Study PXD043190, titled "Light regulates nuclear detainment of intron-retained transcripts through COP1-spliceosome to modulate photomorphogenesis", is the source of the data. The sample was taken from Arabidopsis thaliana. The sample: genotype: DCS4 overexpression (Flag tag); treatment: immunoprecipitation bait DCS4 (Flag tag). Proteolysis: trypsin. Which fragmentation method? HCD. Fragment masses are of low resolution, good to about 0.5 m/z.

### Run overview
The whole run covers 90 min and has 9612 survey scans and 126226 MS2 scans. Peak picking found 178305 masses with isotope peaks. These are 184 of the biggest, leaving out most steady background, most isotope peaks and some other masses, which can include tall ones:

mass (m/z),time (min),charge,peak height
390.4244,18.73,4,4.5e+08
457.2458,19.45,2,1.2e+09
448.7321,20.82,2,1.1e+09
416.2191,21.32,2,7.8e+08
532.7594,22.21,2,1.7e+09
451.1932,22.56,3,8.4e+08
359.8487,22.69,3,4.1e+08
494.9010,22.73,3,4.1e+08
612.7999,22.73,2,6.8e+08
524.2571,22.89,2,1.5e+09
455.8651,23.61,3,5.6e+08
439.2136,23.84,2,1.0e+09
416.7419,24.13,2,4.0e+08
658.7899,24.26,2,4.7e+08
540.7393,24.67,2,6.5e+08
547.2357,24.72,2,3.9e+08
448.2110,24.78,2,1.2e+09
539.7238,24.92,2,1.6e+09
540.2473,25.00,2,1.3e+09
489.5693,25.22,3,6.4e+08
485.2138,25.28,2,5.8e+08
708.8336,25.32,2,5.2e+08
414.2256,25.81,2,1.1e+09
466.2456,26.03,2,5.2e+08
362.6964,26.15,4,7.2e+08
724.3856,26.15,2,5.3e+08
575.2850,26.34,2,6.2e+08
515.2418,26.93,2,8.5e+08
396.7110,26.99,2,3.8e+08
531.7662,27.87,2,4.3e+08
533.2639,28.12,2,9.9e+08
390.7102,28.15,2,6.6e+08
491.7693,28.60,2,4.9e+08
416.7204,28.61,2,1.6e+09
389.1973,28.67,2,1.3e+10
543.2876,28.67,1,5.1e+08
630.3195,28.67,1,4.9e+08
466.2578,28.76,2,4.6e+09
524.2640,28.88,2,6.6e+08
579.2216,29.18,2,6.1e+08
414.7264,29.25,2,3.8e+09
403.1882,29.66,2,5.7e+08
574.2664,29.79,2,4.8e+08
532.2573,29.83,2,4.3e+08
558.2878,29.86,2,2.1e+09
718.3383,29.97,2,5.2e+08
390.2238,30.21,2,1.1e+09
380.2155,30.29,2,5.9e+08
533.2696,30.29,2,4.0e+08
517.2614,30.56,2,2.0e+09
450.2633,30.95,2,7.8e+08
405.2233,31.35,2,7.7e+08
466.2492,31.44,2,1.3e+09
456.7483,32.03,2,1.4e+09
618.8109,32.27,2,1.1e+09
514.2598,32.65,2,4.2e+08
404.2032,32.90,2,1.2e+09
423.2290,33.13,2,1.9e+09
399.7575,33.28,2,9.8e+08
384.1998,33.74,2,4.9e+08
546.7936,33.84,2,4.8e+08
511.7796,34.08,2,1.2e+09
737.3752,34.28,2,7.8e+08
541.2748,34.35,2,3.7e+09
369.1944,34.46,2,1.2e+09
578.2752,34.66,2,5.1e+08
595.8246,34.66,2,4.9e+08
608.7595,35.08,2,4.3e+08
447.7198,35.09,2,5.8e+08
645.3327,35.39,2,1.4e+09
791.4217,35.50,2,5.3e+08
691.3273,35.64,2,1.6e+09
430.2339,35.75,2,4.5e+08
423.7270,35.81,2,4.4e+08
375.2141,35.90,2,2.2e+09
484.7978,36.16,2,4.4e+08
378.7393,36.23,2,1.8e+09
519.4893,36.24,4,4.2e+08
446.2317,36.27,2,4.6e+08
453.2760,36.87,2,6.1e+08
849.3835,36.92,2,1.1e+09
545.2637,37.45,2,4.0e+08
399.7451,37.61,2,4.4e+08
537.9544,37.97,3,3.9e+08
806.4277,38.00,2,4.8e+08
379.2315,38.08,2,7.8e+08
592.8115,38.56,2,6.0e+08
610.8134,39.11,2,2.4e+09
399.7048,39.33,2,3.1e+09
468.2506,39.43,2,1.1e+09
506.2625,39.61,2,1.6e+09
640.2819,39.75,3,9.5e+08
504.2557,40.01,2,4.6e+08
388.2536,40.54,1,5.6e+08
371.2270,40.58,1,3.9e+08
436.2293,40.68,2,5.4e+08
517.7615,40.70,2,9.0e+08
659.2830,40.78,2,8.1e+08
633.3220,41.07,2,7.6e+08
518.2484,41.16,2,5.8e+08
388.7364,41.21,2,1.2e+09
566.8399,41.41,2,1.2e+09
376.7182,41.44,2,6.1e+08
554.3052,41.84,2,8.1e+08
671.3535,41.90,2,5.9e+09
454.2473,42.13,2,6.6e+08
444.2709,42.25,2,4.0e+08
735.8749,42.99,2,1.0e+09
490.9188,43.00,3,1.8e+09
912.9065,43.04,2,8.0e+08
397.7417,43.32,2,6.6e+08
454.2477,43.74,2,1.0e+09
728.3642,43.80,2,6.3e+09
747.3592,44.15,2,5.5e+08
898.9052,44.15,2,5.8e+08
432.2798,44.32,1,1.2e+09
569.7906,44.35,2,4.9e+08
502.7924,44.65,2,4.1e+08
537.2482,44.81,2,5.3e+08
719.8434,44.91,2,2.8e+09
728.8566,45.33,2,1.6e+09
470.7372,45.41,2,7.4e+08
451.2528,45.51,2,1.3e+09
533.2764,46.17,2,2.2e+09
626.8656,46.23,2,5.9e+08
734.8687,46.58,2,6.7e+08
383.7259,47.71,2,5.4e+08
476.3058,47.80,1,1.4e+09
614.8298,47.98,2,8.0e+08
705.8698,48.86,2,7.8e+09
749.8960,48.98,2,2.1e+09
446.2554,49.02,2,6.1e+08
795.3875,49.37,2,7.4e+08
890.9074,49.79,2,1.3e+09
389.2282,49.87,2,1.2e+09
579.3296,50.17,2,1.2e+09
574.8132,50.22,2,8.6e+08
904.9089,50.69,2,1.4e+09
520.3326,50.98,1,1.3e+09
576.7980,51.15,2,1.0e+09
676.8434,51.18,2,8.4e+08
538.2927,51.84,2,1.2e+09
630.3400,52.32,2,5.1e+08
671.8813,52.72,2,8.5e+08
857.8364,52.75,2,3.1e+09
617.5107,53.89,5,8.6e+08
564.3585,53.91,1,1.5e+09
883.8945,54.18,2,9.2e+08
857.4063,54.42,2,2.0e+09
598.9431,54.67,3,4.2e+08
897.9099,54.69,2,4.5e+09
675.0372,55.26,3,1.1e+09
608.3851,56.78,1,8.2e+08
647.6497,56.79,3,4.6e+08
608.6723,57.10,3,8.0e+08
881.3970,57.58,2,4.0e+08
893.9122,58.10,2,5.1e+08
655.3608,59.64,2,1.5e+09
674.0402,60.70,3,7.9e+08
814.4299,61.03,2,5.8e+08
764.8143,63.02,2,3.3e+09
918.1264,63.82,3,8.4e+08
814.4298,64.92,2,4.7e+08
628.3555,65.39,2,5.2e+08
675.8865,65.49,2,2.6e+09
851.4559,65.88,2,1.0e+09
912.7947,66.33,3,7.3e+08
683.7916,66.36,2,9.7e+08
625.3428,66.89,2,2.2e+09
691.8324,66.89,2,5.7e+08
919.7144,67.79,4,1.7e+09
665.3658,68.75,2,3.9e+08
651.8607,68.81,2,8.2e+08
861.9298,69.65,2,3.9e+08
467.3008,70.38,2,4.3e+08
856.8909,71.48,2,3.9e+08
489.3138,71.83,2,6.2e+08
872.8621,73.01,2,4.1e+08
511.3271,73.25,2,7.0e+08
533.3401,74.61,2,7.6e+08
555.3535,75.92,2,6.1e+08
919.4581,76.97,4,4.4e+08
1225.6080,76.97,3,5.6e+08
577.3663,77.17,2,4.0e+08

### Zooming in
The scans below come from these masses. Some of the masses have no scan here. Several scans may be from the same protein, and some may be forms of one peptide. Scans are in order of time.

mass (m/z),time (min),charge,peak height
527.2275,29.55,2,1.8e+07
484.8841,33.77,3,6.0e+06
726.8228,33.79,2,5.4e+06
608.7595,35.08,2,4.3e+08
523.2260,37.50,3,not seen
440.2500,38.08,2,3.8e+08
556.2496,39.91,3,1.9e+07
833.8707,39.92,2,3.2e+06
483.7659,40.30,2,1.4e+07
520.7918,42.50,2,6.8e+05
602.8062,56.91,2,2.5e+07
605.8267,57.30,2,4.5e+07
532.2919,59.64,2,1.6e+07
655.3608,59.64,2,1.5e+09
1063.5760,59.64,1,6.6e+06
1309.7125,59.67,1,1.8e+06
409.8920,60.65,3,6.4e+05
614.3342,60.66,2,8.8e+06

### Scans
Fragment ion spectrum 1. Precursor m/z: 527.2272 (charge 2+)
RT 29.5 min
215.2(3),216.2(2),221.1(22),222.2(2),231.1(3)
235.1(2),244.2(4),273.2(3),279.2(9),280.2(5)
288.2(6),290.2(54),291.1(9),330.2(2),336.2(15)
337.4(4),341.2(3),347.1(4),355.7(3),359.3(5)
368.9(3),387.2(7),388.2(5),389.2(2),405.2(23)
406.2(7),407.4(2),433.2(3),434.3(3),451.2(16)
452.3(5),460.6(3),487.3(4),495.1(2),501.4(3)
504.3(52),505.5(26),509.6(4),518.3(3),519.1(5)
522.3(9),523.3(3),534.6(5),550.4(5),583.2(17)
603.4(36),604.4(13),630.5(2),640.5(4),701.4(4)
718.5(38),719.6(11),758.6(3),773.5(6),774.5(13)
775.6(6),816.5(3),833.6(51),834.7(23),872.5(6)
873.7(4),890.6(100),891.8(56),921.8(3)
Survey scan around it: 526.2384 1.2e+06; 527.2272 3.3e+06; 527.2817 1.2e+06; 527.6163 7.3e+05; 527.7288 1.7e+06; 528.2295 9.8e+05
Peak identities: 290.2 y2 +DR | 405.2 y3 +D | 504.3 y4 +V | 603.4 y5 +V | 718.5 y6 +D | 833.6 y7 +D | 890.6 y8 +G | 221.1 b2 +YG | 336.2 b3 +D | 451.2 b4 +D | 550.4 b5 +V | 273.2 y2-NH3 | 387.2 y3-H2O | 487.3 y4-NH3 | 701.4 y6-NH3 | 816.5 y7-NH3 | 872.5 y8-H2O | 433.2 b4-H2O | 522.3 a5 | 406.2 y3 13C | 452.3 b4 13C | 604.4 y5 13C | 719.6 y6 13C | 834.7 y7 13C | 873.7 y8-H2O 13C | 891.8 y8 13C
Match: YGDDVVDDR
Estimated confidence: firm
Source protein: ATP-dependent RNA helicase DEAH11, chloroplastic (At4g01020, P0CE10) (or a close relative)

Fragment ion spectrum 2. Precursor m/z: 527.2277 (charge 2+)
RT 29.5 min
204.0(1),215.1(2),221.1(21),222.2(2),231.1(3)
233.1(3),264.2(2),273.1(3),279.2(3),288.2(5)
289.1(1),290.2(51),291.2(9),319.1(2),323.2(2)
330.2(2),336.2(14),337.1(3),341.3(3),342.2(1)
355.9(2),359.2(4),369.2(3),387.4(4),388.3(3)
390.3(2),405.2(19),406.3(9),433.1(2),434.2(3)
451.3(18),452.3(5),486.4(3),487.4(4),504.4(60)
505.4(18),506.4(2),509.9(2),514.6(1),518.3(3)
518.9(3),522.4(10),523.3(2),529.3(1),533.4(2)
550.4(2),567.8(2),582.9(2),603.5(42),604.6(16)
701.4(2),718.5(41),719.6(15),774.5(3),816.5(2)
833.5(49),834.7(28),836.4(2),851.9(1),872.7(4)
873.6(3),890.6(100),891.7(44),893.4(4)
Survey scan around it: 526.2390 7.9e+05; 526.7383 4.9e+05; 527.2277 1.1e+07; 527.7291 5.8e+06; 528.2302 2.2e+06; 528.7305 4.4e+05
Same precursor as scan 1 and at about the same time. Recurring here: that scan's b5, y2, y3, y4, y5, y6, y7 and y8.
Peak identities: 290.2 y2 +DR | 405.2 y3 +D | 504.4 y4 +V | 603.5 y5 +V | 718.5 y6 +D | 833.5 y7 +D | 890.6 y8 +G | 221.1 b2 +YG | 336.2 b3 +D | 451.3 b4 +D | 550.4 b5 +V | 387.4 y3-H2O | 486.4 y4-H2O | 487.4 y4-NH3 | 816.5 y7-NH3 | 522.4 a5 | 452.3 b4 13C | 505.4 y4 13C | 604.6 y5 13C | 719.6 y6 13C | 834.7 y7 13C | 891.7 y8 13C
Match: YGDDVVDDR
Estimated confidence: firm
Source protein: ATP-dependent RNA helicase DEAH11, chloroplastic (At4g01020, P0CE10) (or a close relative)

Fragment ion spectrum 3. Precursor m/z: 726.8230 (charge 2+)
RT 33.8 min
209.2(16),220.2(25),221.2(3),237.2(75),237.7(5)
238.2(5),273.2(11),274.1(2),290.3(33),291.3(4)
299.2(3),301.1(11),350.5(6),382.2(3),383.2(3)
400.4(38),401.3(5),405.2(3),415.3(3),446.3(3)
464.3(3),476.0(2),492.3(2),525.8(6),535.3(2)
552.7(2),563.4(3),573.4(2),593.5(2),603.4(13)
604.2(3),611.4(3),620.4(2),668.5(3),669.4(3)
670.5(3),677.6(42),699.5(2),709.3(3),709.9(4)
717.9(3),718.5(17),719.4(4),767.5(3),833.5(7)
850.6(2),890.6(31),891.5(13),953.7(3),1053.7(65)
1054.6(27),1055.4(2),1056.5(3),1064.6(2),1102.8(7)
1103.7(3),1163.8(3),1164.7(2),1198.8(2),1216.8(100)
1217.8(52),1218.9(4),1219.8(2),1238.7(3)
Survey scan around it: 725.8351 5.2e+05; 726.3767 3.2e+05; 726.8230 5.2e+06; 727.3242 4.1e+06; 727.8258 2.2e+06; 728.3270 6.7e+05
Relative to scan 2, the neutral mass is about 399.19 Da heavier. The peaks in common include scan 2's y2, y3, y5, y6, y7 and y8. Moved by the same mass: scan 2's b2 to 620.4 (b5 here), b4 to 850.6 (b7 here).
Peak identities: 290.3 y2 +DR | 405.2 y3 +D | 603.4 y5 +VV | 718.5 y6 +D | 833.5 y7 +D | 890.6 y8 +G | 1053.7 y9 +Y | 1216.8 y10 +Y | 677.6 y11 2+ +H | 237.2 b2 +VH | 400.4 b3 +Y | 563.4 b4 +Y | 620.4 b5 +G | 850.6 b7 +DD | 1163.8 b10 +VVD | 273.2 y2-NH3 | 220.2 b2-NH3 | 209.2 a2 | 401.3 b3 13C | 604.2 y5 13C | 719.4 y6 13C | 891.5 y8 13C | 1054.6 y9 13C | 1164.7 b10 13C | 1217.8 y10 13C
Match: VHYYGDDVVDDR
Estimated confidence: firm
Source protein: ATP-dependent RNA helicase DEAH11, chloroplastic (At4g01020, P0CE10)

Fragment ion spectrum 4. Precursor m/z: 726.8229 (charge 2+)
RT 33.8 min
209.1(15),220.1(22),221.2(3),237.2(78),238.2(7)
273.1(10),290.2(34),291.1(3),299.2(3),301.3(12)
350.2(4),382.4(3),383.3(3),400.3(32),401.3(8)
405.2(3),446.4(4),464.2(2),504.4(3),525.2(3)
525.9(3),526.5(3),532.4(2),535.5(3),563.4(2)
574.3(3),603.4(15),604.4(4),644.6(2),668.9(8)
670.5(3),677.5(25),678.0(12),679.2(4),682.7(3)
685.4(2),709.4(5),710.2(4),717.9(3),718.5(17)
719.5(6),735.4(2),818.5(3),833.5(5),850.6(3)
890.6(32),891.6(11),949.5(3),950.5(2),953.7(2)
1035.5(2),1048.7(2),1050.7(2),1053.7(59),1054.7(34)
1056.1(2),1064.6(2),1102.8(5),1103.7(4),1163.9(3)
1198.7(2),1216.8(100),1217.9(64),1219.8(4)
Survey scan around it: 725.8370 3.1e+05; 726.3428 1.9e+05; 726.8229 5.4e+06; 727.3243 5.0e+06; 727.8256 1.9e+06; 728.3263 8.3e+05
The same precursor as scan 3 and at about the same time. Recurring here: scan 3's y3, y5, y6, y7, y8, y9, y10 and y11 2+.
Peak identities: 290.2 y2 +DR | 405.2 y3 +D | 504.4 y4 +V | 603.4 y5 +V | 718.5 y6 +D | 833.5 y7 +D | 890.6 y8 +G | 1053.7 y9 +Y | 1216.8 y10 +Y | 677.5 y11 2+ +H | 237.2 b2 +VH | 400.3 b3 +Y | 563.4 b4 +Y | 735.4 b6 +GD | 850.6 b7 +D | 949.5 b8 +V | 1048.7 b9 +V | 1035.5 y9-H2O | 1198.7 y10-H2O | 220.1 b2-NH3 | 382.4 b3-H2O | 209.1 a2 | 535.5 a4 | 401.3 b3 13C | 604.4 y5 13C | 719.5 y6 13C | 891.6 y8 13C | 950.5 b8 13C | 1054.7 y9 13C | 1217.9 y10 13C
Match: VHYYGDDVVDDR
Estimated confidence: firm
Source protein: ATP-dependent RNA helicase DEAH11, chloroplastic (At4g01020, P0CE10)

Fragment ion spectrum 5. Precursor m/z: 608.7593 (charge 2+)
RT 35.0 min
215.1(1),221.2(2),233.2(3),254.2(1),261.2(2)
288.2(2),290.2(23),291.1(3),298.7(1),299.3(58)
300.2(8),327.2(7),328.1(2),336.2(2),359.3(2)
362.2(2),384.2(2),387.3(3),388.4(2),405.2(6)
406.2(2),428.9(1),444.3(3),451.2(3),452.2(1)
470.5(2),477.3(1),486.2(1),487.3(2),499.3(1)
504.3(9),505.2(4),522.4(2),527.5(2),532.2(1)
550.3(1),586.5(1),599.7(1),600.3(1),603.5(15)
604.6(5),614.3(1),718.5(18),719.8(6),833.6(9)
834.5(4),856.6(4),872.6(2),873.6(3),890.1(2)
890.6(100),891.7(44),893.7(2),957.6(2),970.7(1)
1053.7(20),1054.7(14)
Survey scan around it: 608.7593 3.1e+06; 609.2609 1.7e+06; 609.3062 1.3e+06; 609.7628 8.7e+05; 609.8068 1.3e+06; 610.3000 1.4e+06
Relative to scan 2, this peptide measures about 163.06 Da heavier. The peaks in common include that scan's y2, y3, y4, y5, y6, y7 and y8. Moved by the same mass: that scan's b2 to 384.2 (b3 here).
Peak identities: 290.2 y2 +DR | 405.2 y3 +D | 504.3 y4 +V | 603.5 y5 +V | 718.5 y6 +D | 833.6 y7 +D | 890.6 y8 +G | 1053.7 y9 +Y | 327.2 b2 +YY | 384.2 b3 +G | 387.3 y3-H2O | 487.3 y4-NH3 | 872.6 y8-H2O | 873.6 y8-NH3 | 299.3 a2 | 406.2 y3 13C | 505.2 y4 13C | 604.6 y5 13C | 834.5 y7 13C | 891.7 y8 13C | 1054.7 y9 13C
Match: YYGDDVVDDR
Estimated confidence: firm
Source protein: ATP-dependent RNA helicase DEAH11, chloroplastic (At4g01020, P0CE10) (or a close relative)

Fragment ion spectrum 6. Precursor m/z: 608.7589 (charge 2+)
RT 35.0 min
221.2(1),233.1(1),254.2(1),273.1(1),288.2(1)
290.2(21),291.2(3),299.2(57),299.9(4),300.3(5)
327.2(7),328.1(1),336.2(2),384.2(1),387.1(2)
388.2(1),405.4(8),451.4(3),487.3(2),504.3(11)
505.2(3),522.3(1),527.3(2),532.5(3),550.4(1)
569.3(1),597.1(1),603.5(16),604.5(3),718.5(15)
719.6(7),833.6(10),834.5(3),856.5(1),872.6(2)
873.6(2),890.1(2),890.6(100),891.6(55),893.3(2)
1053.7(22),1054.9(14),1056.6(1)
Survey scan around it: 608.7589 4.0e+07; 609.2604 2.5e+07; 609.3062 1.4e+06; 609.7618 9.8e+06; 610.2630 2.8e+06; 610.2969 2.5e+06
The same precursor as scan 5 and at about the same time. Recurring here: that scan's y2, y3, y4, y5, y6, y7, y8 and y9.
Peak identities: 290.2 y2 +DR | 405.4 y3 +D | 504.3 y4 +V | 603.5 y5 +V | 718.5 y6 +D | 833.6 y7 +D | 890.6 y8 +G | 1053.7 y9 +Y | 527.3 y9 2+ | 327.2 b2 +YY | 873.6 y8-NH3 | 299.2 a2 | 505.2 y4 13C | 604.5 y5 13C | 719.6 y6 13C | 834.5 y7 13C | 891.6 y8 13C | 1054.9 y9 13C
Match: YYGDDVVDDR
Estimated confidence: firm
Source protein: ATP-dependent RNA helicase DEAH11, chloroplastic (At4g01020, P0CE10) (or a close relative)

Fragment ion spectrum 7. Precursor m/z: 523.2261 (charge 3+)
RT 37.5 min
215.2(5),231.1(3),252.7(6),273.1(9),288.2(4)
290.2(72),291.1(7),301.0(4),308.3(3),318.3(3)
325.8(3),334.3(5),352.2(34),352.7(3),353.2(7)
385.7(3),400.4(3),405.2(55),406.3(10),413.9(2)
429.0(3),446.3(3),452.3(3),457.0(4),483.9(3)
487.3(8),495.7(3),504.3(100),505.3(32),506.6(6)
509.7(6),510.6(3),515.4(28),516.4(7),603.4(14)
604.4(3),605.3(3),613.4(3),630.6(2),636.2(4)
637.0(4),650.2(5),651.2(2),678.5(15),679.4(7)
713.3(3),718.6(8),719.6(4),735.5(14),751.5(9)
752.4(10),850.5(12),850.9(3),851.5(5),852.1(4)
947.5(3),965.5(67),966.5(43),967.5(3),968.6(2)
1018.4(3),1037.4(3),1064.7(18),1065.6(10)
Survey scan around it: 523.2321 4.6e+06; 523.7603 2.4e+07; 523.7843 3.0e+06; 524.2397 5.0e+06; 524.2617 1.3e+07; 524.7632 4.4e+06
Relative to scan 3, this peptide measures about 115.03 Da heavier. Recurring here: that scan's y2, y3 and y5. Shifted by that mass: scan 3's b2 to 352.2 (b3 here), b3 to 515.4 (b4 here), b4 to 678.5 (b5 here), b5 to 735.5 (b6 here), b7 to 965.5 (b8 here).
Peak identities: 290.2 y2 +DR | 405.2 y3 +D | 504.3 y4 +V | 603.4 y5 +V | 215.2 b2 +DV | 352.2 b3 +H | 515.4 b4 +Y | 678.5 b5 +Y | 735.5 b6 +G | 850.5 b7 +D | 965.5 b8 +D | 1064.7 b9 +V | 334.3 b3-H2O | 947.5 b8-H2O | 718.6 y6 or y12-NH3 2+ | 406.3 y3 13C | 505.3 y4 13C | 516.4 b4 13C | 604.4 y5 13C | 679.4 b5 13C | 966.5 b8 13C | 1065.6 b9 13C
Match: DVHYYGDDVVDDR
Estimated confidence: firm
Source protein: ATP-dependent RNA helicase DEAH11, chloroplastic (At4g01020, P0CE10)

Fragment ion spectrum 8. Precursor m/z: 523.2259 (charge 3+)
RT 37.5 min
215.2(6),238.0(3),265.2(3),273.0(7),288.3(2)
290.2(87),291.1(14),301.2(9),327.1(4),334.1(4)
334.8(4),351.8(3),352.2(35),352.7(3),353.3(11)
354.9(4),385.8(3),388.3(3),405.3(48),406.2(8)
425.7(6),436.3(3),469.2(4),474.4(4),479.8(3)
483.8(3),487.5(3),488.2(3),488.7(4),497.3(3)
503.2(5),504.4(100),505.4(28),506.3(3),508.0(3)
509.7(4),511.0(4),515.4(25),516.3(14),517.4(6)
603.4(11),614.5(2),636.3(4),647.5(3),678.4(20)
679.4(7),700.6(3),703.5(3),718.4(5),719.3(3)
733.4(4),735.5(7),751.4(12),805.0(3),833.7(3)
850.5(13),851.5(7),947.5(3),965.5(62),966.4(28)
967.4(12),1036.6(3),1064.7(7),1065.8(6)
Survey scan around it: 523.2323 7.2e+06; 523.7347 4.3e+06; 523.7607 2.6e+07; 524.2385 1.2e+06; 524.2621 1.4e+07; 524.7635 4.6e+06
The same precursor as scan 7 and at about the same time. Recurring here: that scan's b6, b7, b8, b9, y2, y3, y4 and y5.
Peak identities: 290.2 y2 +DR | 405.3 y3 +D | 504.4 y4 +V | 603.4 y5 +V | 215.2 b2 +DV | 352.2 b3 +H | 515.4 b4 +Y | 678.4 b5 +Y | 735.5 b6 +G | 850.5 b7 +D | 965.5 b8 +D | 1064.7 b9 +V | 406.2 y3 13C | 505.4 y4 13C | 679.4 b5 13C | 851.5 b7 13C | 966.4 b8 13C
Match: DVHYYGDDVVDDR
Estimated confidence: firm
Source protein: ATP-dependent RNA helicase DEAH11, chloroplastic (At4g01020, P0CE10)

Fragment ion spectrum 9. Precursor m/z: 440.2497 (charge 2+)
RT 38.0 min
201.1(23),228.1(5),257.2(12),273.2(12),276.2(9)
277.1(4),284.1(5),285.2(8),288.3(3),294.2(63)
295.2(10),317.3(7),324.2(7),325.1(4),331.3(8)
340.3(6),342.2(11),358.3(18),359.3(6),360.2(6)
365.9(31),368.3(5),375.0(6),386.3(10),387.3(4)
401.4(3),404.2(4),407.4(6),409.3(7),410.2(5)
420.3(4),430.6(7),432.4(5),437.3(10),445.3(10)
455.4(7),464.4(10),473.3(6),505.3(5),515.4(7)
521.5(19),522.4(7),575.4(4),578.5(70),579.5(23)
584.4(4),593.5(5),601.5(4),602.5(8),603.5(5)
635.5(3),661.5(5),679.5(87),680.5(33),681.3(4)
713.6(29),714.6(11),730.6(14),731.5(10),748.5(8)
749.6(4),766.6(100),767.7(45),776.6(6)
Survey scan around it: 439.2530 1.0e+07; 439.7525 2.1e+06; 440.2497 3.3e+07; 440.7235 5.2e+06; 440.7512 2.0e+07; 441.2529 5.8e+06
Peak identities: 294.2 y2 +FK | 407.4 y3 +I | 464.4 y4 +G | 521.5 y5 +G | 578.5 y6 +G | 679.5 y7 +T | 766.6 y8 +S | 201.1 b2 +LS | 473.3 b6 | 276.2 y2-H2O | 661.5 y7-H2O | 748.5 y8-H2O | 455.4 b6-H2O | 522.4 y5 13C | 579.5 y6 13C | 680.5 y7 13C | 767.7 y8 13C
Match: LSTGGGIFK
Estimated confidence: firm
Source protein: ATP-dependent RNA helicase DEAH11, chloroplastic (At4g01020, P0CE10) (or a close relative)

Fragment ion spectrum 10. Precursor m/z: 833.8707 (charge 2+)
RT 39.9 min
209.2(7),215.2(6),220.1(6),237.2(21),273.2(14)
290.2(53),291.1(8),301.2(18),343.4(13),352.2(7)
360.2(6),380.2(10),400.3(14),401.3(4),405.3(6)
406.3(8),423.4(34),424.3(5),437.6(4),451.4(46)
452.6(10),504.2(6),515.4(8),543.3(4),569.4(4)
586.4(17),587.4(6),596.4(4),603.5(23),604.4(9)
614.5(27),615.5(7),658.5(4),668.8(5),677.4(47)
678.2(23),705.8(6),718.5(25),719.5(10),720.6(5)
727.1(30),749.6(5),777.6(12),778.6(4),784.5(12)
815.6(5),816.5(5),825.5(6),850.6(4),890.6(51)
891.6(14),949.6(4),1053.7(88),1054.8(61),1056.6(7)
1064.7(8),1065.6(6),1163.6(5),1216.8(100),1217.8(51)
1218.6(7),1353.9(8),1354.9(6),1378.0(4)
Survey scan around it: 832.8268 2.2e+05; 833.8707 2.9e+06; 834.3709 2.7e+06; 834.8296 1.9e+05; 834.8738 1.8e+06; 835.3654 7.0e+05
Compared with scan 7, the neutral mass is about 99.07 Da heavier. Recurring here: scan 7's y2, y3 and y5. Moved by the same mass: that scan's b3 to 451.4 (b4 here), b4 to 614.5 (b5 here), b5 to 777.6 (b6 here), b7 to 949.6 (b8 here), b8 to 1064.7 (b9 here).
Peak identities: 290.2 y2 +DR | 405.3 y3 +D | 603.5 y5 +VV | 718.5 y6 +D | 890.6 y8 +GD | 1053.7 y9 +Y | 1216.8 y10 +Y | 1353.9 y11 +H | 677.4 y11 2+ | 727.1 y12 2+ +V | 784.5 y13 2+ +D | 215.2 b2 +VD | 451.4 b4 +VH | 614.5 b5 +Y | 777.6 b6 +Y | 949.6 b8 +GD | 1064.7 b9 +D | 1163.6 b10 +V | 273.2 y2-NH3 | 815.6 y7-H2O | 596.4 b5-H2O | 423.4 a4 | 749.6 a6 | 586.4 a5 or y5-NH3 | 452.6 b4 13C | 604.4 y5 13C | 615.5 b5 13C | 719.5 y6 13C | 778.6 b6 13C | 891.6 y8 13C | 1054.8 y9 13C | 1065.6 b9 13C | 1217.8 y10 13C | 1354.9 y11 13C
Match: VDVHYYGDDVVDDR
Estimated confidence: firm
Source protein: ATP-dependent RNA helicase DEAH11, chloroplastic (At4g01020, P0CE10)

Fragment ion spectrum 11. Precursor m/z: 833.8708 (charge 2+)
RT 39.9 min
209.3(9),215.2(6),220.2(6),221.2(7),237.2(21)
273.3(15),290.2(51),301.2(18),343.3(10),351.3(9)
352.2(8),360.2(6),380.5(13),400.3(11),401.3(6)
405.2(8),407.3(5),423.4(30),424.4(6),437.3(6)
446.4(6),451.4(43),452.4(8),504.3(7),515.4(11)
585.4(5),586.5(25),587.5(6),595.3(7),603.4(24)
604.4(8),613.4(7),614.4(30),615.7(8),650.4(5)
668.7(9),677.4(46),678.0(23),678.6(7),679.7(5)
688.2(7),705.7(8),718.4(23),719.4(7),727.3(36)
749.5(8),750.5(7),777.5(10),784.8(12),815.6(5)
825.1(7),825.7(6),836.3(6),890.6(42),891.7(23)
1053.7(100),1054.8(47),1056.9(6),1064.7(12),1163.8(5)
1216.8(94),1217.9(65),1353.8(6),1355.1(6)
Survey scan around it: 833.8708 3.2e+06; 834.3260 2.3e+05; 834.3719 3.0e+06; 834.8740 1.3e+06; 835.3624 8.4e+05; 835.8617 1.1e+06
The same precursor as scan 10 and at about the same time. Shared peaks include that scan's y6, y8, y9, y10, y11, y11 2+, y12 2+ and y13 2+.
Peak identities: 290.2 y2 +DR | 405.2 y3 +D | 504.3 y4 +V | 603.4 y5 +V | 718.4 y6 +D | 890.6 y8 +GD | 1053.7 y9 +Y | 1216.8 y10 +Y | 1353.8 y11 +H | 677.4 y11 2+ | 727.3 y12 2+ +V | 784.8 y13 2+ +D | 215.2 b2 +VD | 451.4 b4 +VH | 614.4 b5 +Y | 777.5 b6 +Y | 1064.7 b9 +GDD | 1163.8 b10 +V | 273.3 y2-NH3 | 585.4 y5-H2O | 815.6 y7-H2O | 668.7 y11-H2O 2+ | 423.4 a4 | 749.5 a6 | 586.5 a5 or y5-NH3 | 825.1 prec-H2O 2+ | 452.4 b4 13C | 604.4 y5 13C | 719.4 y6 13C | 891.7 y8 13C | 1054.8 y9 13C | 1217.9 y10 13C
Match: VDVHYYGDDVVDDR
Estimated confidence: firm
Source protein: ATP-dependent RNA helicase DEAH11, chloroplastic (At4g01020, P0CE10)

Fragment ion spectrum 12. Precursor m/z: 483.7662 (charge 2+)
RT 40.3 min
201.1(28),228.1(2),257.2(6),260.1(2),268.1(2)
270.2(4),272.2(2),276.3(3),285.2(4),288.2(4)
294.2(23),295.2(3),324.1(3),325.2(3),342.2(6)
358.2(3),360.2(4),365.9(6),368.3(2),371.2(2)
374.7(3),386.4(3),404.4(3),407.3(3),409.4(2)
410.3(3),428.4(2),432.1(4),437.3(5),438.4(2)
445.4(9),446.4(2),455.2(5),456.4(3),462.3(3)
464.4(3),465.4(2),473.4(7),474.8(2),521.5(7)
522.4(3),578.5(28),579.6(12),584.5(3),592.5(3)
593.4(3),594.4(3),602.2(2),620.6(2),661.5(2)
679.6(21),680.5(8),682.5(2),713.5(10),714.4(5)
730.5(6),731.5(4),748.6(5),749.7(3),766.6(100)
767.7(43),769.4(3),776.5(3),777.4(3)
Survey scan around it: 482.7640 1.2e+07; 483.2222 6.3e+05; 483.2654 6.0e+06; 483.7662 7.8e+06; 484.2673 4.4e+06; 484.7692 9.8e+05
Compared with scan 9, the neutral mass is about 87.03 Da heavier. Recurring here: scan 9's y2, y3, y4, y5, y6, y7 and y8. Moved by the same mass: scan 9's b2 to 288.2 (b3 here).
Peak identities: 294.2 y2 +FK | 407.3 y3 +I | 464.4 y4 +G | 521.5 y5 +G | 578.5 y6 +G | 679.6 y7 +T | 766.6 y8 +S | 201.1 b2 +SL | 288.2 b3 +S | 661.5 y7-H2O | 748.6 y8-H2O | 428.4 b5-H2O | 522.4 y5 13C | 579.6 y6 13C | 680.5 y7 13C | 749.7 y8-H2O 13C | 767.7 y8 13C
Match: SLSTGGGIFK
Estimated confidence: firm
Source protein: ATP-dependent RNA helicase DEAH11, chloroplastic (At4g01020, P0CE10) (or a close relative)

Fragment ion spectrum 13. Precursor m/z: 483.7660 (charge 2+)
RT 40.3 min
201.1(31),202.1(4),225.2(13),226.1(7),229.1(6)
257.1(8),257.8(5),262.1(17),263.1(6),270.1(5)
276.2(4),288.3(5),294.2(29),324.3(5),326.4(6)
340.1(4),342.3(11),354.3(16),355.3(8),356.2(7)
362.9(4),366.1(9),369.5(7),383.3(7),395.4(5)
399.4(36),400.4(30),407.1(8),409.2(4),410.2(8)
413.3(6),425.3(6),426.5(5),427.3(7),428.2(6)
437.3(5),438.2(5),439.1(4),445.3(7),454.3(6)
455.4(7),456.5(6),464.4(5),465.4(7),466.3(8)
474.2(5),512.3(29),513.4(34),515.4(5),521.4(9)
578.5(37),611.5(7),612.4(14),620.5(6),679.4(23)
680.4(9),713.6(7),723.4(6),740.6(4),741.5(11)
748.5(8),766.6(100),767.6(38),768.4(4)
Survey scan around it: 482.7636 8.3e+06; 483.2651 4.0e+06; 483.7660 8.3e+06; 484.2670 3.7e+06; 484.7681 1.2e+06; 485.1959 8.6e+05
The same precursor as scan 12 and at about the same time. Recurring here: scan 12's b2, b3, y2, y4, y5, y6, y7 and y8.
Peak identities: 294.2 y2 +FK | 464.4 y4 +GI | 521.4 y5 +G | 578.5 y6 +G | 679.4 y7 +T | 766.6 y8 +S | 201.1 b2 +SL | 288.3 b3 +S | 276.2 y2-H2O | 748.5 y8-H2O | 270.1 b3-H2O | 680.4 y7 13C | 767.6 y8 13C
Match: SLSTGGGIFK
Estimated confidence: firm
Source protein: ATP-dependent RNA helicase DEAH11, chloroplastic (At4g01020, P0CE10) (or a close relative)

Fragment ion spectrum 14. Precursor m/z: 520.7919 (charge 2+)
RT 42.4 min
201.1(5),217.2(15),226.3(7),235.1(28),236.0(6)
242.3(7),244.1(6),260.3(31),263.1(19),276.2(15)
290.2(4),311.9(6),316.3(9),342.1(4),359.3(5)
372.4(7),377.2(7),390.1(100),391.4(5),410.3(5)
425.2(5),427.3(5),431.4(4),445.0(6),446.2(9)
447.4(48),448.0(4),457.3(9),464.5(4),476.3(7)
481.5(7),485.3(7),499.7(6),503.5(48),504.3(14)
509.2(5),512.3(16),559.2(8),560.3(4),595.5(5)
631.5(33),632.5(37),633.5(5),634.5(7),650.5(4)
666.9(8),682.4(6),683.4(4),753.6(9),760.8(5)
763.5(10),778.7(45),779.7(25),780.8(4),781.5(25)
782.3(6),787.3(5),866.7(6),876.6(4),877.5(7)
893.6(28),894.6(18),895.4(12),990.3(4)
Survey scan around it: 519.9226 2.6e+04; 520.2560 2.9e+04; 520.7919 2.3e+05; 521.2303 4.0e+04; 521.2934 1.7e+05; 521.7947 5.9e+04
Peak identities: 260.3 y2 +LK | 359.3 y3 +V | 446.2 y4 +S | 503.5 y5 +G | 631.5 y6 +K | 316.3 y6 2+ | 778.7 y7 +F | 390.1 y7 2+ | 893.6 y8 +D | 447.4 y8 2+ | 263.1 b2 +FD | 410.3 b3 +F | 595.5 b5 +KG | 682.4 b6 +S | 781.5 b7 +V | 242.3 y2-H2O | 485.3 y5-H2O | 763.5 b7-H2O | 877.5 b8-NH3 | 235.1 a2 | 753.6 a7 | 504.3 y5 13C | 779.7 y7 13C
Match: FDFKGSVLK
Estimated confidence: firm
Source protein: ATP-dependent RNA helicase DEAH11, chloroplastic (At4g01020, P0CE10)

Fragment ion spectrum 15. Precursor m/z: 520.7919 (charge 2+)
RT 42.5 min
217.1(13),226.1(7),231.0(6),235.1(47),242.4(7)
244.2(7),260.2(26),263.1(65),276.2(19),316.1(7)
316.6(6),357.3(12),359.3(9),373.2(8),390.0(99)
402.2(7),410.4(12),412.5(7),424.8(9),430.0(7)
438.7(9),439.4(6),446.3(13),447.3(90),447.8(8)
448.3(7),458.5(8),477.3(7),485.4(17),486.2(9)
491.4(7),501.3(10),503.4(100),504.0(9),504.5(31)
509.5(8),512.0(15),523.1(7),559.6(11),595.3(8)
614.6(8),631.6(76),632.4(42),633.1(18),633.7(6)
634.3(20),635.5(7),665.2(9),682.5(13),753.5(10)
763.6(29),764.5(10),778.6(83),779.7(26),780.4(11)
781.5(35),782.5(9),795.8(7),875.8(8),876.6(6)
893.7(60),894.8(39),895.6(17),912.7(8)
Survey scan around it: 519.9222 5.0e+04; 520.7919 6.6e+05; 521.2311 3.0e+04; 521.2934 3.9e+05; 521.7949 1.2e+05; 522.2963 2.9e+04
The same precursor as scan 14 and at about the same time. Shared peaks include that scan's y4, y5, y6, y6 2+, y7, y7 2+, y8 and y8 2+.
Peak identities: 260.2 y2 +LK | 359.3 y3 +V | 446.3 y4 +S | 503.4 y5 +G | 631.6 y6 +K | 316.6 y6 2+ | 778.6 y7 +F | 390.0 y7 2+ | 893.7 y8 +D | 447.3 y8 2+ | 263.1 b2 +FD | 410.4 b3 +F | 595.3 b5 +KG | 682.5 b6 +S | 781.5 b7 +V | 242.4 y2-H2O | 485.4 y5-H2O | 614.6 y6-NH3 | 763.6 b7-H2O | 235.1 a2 | 512.0 prec-H2O 2+ | 779.7 y7 13C | 782.5 b7 13C | 894.8 y8 13C
Match: FDFKGSVLK
Estimated confidence: firm
Source protein: ATP-dependent RNA helicase DEAH11, chloroplastic (At4g01020, P0CE10)

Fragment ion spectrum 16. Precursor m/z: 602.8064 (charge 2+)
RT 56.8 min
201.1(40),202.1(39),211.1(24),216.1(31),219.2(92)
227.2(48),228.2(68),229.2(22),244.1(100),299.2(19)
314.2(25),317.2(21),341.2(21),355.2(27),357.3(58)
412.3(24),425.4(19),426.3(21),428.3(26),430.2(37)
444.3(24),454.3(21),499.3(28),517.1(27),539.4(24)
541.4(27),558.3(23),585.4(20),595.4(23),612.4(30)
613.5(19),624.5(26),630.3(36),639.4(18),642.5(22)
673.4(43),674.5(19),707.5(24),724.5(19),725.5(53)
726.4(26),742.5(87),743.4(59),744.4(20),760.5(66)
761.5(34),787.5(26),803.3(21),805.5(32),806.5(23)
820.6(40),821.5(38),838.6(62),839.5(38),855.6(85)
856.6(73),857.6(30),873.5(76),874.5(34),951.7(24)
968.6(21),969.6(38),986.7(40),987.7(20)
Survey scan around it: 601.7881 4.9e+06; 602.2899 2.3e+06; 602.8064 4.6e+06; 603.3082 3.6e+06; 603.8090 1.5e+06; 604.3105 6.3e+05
Peak identities: 219.2 y2 +IS | 761.5 y7 | 244.1 b2 +DQ | 357.3 b3 +L | 444.3 b4 +S | 558.3 b5 +N | 673.4 b6 +D | 760.5 b7 +S | 873.5 b8 +I | 986.7 b9 +L | 227.2 b2-NH3 | 426.3 b4-H2O | 541.4 b5-NH3 | 968.6 b9-H2O | 216.1 a2 | 674.5 b6 13C | 874.5 b8 13C | 987.7 b9 13C
Match: DQLSNDSILIS
Estimated confidence: firm
Source protein: ATP-dependent RNA helicase DEAH11, chloroplastic (At4g01020, P0CE10)

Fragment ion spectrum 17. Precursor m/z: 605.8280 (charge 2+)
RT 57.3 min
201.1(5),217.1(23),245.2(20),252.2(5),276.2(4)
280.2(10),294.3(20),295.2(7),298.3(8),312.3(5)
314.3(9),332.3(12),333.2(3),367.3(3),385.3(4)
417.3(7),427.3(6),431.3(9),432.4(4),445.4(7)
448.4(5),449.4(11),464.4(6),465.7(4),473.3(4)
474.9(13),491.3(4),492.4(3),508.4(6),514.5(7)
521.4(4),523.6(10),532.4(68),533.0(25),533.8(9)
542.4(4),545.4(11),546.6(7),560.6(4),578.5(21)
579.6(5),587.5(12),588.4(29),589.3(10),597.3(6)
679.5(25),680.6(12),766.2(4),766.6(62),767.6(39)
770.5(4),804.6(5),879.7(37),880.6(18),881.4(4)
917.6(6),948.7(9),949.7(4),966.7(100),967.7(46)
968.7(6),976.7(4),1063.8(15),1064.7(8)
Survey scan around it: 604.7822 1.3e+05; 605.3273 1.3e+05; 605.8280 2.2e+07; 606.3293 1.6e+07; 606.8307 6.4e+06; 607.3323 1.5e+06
Relative to scan 12, this peptide measures about 244.12 Da heavier. The peaks in common include that scan's y2, y4, y5, y6, y7 and y8. Moved by the same mass: scan 12's b2 to 445.4 (b4 here), b3 to 532.4 (b5 here).
Peak identities: 294.3 y2 +FK | 464.4 y4 +GI | 521.4 y5 +G | 578.5 y6 +G | 679.5 y7 +T | 766.6 y8 +S | 879.7 y9 +L | 966.7 y10 +S | 1063.8 y11 +P | 245.2 b2 +FP | 332.3 b3 +S | 445.4 b4 +L | 532.4 b5 +S | 804.6 b9 | 917.6 b10 +I | 1064.7 b11 +F | 276.2 y2-H2O | 431.3 y9-H2O 2+ | 948.7 y10-H2O | 474.9 y10-H2O 2+ | 523.6 y11-H2O 2+ | 314.3 b3-H2O | 427.3 b4-H2O | 514.5 b5-H2O | 217.1 a2 | 417.3 a4 | 579.6 y6 13C | 680.6 y7 13C | 767.6 y8 13C | 880.6 y9 13C | 967.7 y10 13C
Match: FPSLSTGGGIFK
Estimated confidence: firm
Source protein: ATP-dependent RNA helicase DEAH11, chloroplastic (At4g01020, P0CE10) (or a close relative)

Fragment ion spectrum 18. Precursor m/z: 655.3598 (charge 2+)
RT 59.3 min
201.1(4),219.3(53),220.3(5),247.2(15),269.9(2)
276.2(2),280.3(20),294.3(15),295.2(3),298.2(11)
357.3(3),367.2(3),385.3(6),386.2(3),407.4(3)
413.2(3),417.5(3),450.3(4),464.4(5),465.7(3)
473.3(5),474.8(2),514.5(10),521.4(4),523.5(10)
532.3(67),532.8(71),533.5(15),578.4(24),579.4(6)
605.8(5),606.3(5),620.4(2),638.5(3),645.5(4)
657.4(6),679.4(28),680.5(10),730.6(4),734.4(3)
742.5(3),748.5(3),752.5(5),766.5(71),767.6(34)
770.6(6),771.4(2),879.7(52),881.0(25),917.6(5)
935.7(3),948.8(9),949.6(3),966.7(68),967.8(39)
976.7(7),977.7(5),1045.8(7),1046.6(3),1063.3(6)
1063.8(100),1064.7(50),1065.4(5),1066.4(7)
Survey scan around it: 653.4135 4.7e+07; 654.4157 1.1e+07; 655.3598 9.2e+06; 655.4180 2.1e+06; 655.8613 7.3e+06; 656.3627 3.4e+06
Against scan 17, this peptide measures about 99.06 Da heavier. Shared peaks include that scan's y4, y5, y6, y7, y8, y9, y10 and y11.
Peak identities: 294.3 y2 +FK | 407.4 y3 +I | 464.4 y4 +G | 521.4 y5 +G | 578.4 y6 +G | 679.4 y7 +T | 766.5 y8 +S | 879.7 y9 +L | 966.7 y10 +S | 1063.8 y11 +P | 532.3 y11 2+ | 247.2 b2 +VF | 276.2 y2-H2O | 748.5 y8-H2O | 523.5 y11-H2O 2+ | 413.2 b4-H2O | 219.3 a2 | 579.4 y6 13C | 680.5 y7 13C | 767.6 y8 13C | 967.8 y10 13C | 1064.7 y11 13C
Match: VFPSLSTGGGIFK
Estimated confidence: firm
Source protein: ATP-dependent RNA helicase DEAH11, chloroplastic (At4g01020, P0CE10)

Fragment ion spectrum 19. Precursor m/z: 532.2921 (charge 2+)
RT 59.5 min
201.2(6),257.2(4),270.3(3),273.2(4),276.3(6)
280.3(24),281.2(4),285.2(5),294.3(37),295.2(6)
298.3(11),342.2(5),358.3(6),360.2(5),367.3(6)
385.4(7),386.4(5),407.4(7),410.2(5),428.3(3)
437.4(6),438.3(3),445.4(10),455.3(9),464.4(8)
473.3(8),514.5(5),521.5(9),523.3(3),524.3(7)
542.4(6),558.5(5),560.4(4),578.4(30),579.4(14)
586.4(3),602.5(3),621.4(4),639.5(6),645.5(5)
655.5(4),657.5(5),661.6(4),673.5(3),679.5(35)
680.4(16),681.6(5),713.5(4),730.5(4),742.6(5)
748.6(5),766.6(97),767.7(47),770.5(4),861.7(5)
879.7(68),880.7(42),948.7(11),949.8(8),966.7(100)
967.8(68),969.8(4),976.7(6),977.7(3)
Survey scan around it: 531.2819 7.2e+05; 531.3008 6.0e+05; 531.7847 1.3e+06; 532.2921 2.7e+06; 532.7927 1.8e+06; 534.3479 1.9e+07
Relative to scan 12, the neutral mass is about 97.05 Da heavier. The peaks in common include scan 12's y2, y3, y4, y5, y6, y7 and y8. Moved by the same mass: scan 12's b2 to 298.3 (b3 here), b3 to 385.4 (b4 here).
Peak identities: 294.3 y2 +FK | 407.4 y3 +I | 464.4 y4 +G | 521.5 y5 +G | 578.4 y6 +G | 679.5 y7 +T | 766.6 y8 +S | 879.7 y9 +L | 966.7 y10 +S | 298.3 b3 +PSL | 385.4 b4 +S | 657.5 b8 | 770.5 b9 +I | 276.3 y2-H2O | 560.4 y6-H2O | 661.6 y7-H2O | 748.6 y8-H2O | 861.7 y9-H2O | 948.7 y10-H2O | 280.3 b3-H2O | 367.3 b4-H2O | 639.5 b8-H2O | 270.3 a3 | 742.6 a9 | 579.4 y6 13C | 680.4 y7 13C | 767.7 y8 13C | 880.7 y9 13C | 949.8 y10-H2O 13C | 967.8 y10 13C
Match: PSLSTGGGIFK
Estimated confidence: firm
Source protein: ATP-dependent RNA helicase DEAH11, chloroplastic (At4g01020, P0CE10) (or a close relative)

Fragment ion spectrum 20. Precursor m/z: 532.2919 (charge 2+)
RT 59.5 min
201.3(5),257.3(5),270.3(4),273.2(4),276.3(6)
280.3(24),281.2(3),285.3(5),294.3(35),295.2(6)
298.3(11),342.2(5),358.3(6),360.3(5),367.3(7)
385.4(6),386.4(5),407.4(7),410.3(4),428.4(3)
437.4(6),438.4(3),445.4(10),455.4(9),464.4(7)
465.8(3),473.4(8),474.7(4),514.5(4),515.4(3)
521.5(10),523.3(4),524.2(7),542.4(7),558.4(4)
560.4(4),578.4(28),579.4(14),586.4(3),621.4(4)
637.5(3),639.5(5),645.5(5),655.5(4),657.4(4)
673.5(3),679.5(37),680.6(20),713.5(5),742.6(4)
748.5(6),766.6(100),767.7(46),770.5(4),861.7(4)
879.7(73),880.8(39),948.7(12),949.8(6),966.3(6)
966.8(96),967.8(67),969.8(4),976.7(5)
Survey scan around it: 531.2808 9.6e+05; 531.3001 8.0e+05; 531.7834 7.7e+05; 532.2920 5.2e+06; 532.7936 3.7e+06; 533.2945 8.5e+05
The same precursor as scan 19 and at about the same time. Recurring here: that scan's y3, y4, y5, y6, y7, y8, y9 and y10.
Peak identities: 294.3 y2 +FK | 407.4 y3 +I | 464.4 y4 +G | 521.5 y5 +G | 578.4 y6 +G | 679.5 y7 +T | 766.6 y8 +S | 879.7 y9 +L | 966.8 y10 +S | 298.3 b3 +PSL | 385.4 b4 +S | 657.4 b8 | 770.5 b9 +I | 748.5 y8-H2O | 861.7 y9-H2O | 948.7 y10-H2O | 280.3 b3-H2O | 367.3 b4-H2O | 639.5 b8-H2O | 270.3 a3 | 742.6 a9 | 579.4 y6 13C | 680.6 y7 13C | 767.7 y8 13C | 880.8 y9 13C | 949.8 y10-H2O 13C | 967.8 y10 13C
Match: PSLSTGGGIFK
Estimated confidence: firm
Source protein: ATP-dependent RNA helicase DEAH11, chloroplastic (At4g01020, P0CE10) (or a close relative)

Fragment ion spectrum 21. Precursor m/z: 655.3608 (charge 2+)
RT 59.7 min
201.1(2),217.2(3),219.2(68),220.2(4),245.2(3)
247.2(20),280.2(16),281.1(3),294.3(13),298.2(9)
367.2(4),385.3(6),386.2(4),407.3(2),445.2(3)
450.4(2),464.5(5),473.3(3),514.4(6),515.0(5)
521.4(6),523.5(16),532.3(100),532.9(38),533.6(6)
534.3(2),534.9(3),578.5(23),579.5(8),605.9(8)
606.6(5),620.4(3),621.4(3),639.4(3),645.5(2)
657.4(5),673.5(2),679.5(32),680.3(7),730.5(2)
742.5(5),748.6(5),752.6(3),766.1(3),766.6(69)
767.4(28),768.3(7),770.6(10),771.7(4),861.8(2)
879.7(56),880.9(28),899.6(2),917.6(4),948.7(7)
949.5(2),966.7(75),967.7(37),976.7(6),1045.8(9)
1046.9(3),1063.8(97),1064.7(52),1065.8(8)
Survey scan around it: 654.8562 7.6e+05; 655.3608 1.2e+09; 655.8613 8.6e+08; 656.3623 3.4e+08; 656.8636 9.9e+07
Same precursor as scan 18 and at about the same time. Shared peaks include that scan's y5, y6, y7, y8, y9, y10, y11 and y11 2+.
Peak identities: 294.3 y2 +FK | 407.3 y3 +I | 464.5 y4 +G | 521.4 y5 +G | 578.5 y6 +G | 679.5 y7 +T | 766.6 y8 +S | 879.7 y9 +L | 966.7 y10 +S | 1063.8 y11 +P | 532.3 y11 2+ | 605.9 y12 2+ +F | 247.2 b2 +VF | 748.6 y8-H2O | 948.7 y10-H2O | 523.5 y11-H2O 2+ | 219.2 a2 | 579.5 y6 13C | 680.3 y7 13C | 767.4 y8 13C | 880.9 y9 13C | 949.5 y10-H2O 13C | 967.7 y10 13C | 1064.7 y11 13C
Match: VFPSLSTGGGIFK
Estimated confidence: firm
Source protein: ATP-dependent RNA helicase DEAH11, chloroplastic (At4g01020, P0CE10)

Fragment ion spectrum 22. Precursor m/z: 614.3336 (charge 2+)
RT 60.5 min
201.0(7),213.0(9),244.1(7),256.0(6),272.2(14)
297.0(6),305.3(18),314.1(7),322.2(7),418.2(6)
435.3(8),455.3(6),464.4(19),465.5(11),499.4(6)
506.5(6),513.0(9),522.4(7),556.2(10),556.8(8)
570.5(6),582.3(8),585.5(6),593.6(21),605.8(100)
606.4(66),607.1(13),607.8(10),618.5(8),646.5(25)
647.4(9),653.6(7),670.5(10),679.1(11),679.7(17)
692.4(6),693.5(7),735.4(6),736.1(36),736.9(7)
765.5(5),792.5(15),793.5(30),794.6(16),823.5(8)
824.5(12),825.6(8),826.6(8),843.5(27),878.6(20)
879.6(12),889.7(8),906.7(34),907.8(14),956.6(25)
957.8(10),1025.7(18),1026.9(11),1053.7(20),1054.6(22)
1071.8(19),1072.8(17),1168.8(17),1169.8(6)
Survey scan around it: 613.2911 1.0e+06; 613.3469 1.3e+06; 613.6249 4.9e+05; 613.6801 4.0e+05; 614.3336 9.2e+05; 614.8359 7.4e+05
Peak identities: 322.2 y2 +FR | 435.3 y3 +I | 582.3 y4 +F | 843.5 y6 +NF | 956.6 y7 +L | 1071.8 y8 +D | 272.2 b2 +RD | 499.4 b4 +LN | 646.5 b5 +F | 793.5 b6 +F | 906.7 b7 +I | 1053.7 b8 +F | 305.3 y2-NH3 | 1054.6 y8-NH3 | 244.1 a2 | 765.5 a6 | 878.6 a7 | 1025.7 a8 | 605.8 prec-H2O 2+ | 647.4 b5 13C | 794.6 b6 13C | 907.8 b7 13C | 957.8 y7 13C
Match: RDLNFFIFR
Estimated confidence: firm
Source protein: ATP-dependent RNA helicase DEAH11, chloroplastic (At4g01020, P0CE10) (or a close relative)

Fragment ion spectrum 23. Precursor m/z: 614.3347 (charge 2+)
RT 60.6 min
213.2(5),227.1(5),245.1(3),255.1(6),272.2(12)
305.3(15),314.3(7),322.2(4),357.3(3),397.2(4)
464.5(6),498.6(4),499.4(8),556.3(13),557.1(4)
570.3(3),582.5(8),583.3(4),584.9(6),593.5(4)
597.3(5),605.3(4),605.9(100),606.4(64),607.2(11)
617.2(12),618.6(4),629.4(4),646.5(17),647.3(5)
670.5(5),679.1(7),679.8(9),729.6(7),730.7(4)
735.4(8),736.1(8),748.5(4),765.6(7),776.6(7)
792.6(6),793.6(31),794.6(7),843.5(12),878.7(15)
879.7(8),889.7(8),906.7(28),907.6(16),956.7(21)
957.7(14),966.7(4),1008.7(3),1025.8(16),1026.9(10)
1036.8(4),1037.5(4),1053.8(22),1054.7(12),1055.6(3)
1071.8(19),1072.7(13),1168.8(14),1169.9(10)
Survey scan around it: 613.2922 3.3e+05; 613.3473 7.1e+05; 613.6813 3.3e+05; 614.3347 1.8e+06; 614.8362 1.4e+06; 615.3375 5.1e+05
Same precursor as scan 22 and at about the same time. Shared peaks include that scan's b6, b7, b8, y2, y4, y6, y7 and y8.
Peak identities: 322.2 y2 +FR | 582.5 y4 +FI | 729.6 y5 +F | 843.5 y6 +N | 956.7 y7 +L | 1071.8 y8 +D | 272.2 b2 +RD | 499.4 b4 +LN | 646.5 b5 +F | 793.6 b6 +F | 906.7 b7 +I | 1053.8 b8 +F | 305.3 y2-NH3 | 255.1 b2-NH3 | 629.4 b5-NH3 | 776.6 b6-NH3 | 889.7 b7-NH3 | 1036.8 b8-NH3 | 357.3 a3 | 765.6 a6 | 878.7 a7 | 1025.8 a8 | 647.3 b5 13C | 730.7 y5 13C | 794.6 b6 13C | 907.6 b7 13C | 957.7 y7 13C | 1054.7 b8 13C | 1072.7 y8 13C
Match: RDLNFFIFR
Estimated confidence: firm
Source protein: ATP-dependent RNA helicase DEAH11, chloroplastic (At4g01020, P0CE10) (or a close relative)

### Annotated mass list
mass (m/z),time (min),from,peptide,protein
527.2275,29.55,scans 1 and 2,YGDDVVDDR,At4g01020 (or a close relative)
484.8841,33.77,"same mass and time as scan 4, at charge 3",VHYYGDDVVDDR,At4g01020
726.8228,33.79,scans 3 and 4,VHYYGDDVVDDR,At4g01020
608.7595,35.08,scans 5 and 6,YYGDDVVDDR,At4g01020 (or a close relative)
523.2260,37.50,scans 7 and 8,DVHYYGDDVVDDR,At4g01020
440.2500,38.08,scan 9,LSTGGGIFK,At4g01020 (or a close relative)
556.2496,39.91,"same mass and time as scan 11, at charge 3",VDVHYYGDDVVDDR,At4g01020
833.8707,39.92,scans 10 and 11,VDVHYYGDDVVDDR,At4g01020
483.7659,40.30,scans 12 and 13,SLSTGGGIFK,At4g01020 (or a close relative)
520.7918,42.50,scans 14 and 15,FDFKGSVLK,At4g01020
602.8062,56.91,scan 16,DQLSNDSILIS,At4g01020
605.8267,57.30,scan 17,FPSLSTGGGIFK,At4g01020 (or a close relative)
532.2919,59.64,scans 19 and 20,PSLSTGGGIFK,At4g01020 (or a close relative)
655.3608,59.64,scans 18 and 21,VFPSLSTGGGIFK,At4g01020
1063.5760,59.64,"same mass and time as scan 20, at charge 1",PSLSTGGGIFK,At4g01020 (or a close relative)
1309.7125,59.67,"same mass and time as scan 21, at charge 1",VFPSLSTGGGIFK,At4g01020
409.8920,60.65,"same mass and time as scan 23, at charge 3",RDLNFFIFR,At4g01020 (or a close relative)
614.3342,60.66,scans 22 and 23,RDLNFFIFR,At4g01020 (or a close relative)

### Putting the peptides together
- Scans 1, 2, 3, 4, 5, 6, 7, 8, 9, 10, 11, 12, 13, 14, 15, 16, 17, 18, 19, 20, 21, 22 and 23: 13 peptides of ATP-dependent RNA helicase DEAH11, chloroplastic (At4g01020, P0CE10). These scans cover residues 1067-1080, 1133-1154, 1207-1217 and 1238-1246 of its 1787 residues. 7 of the peptides could also come from a close relative.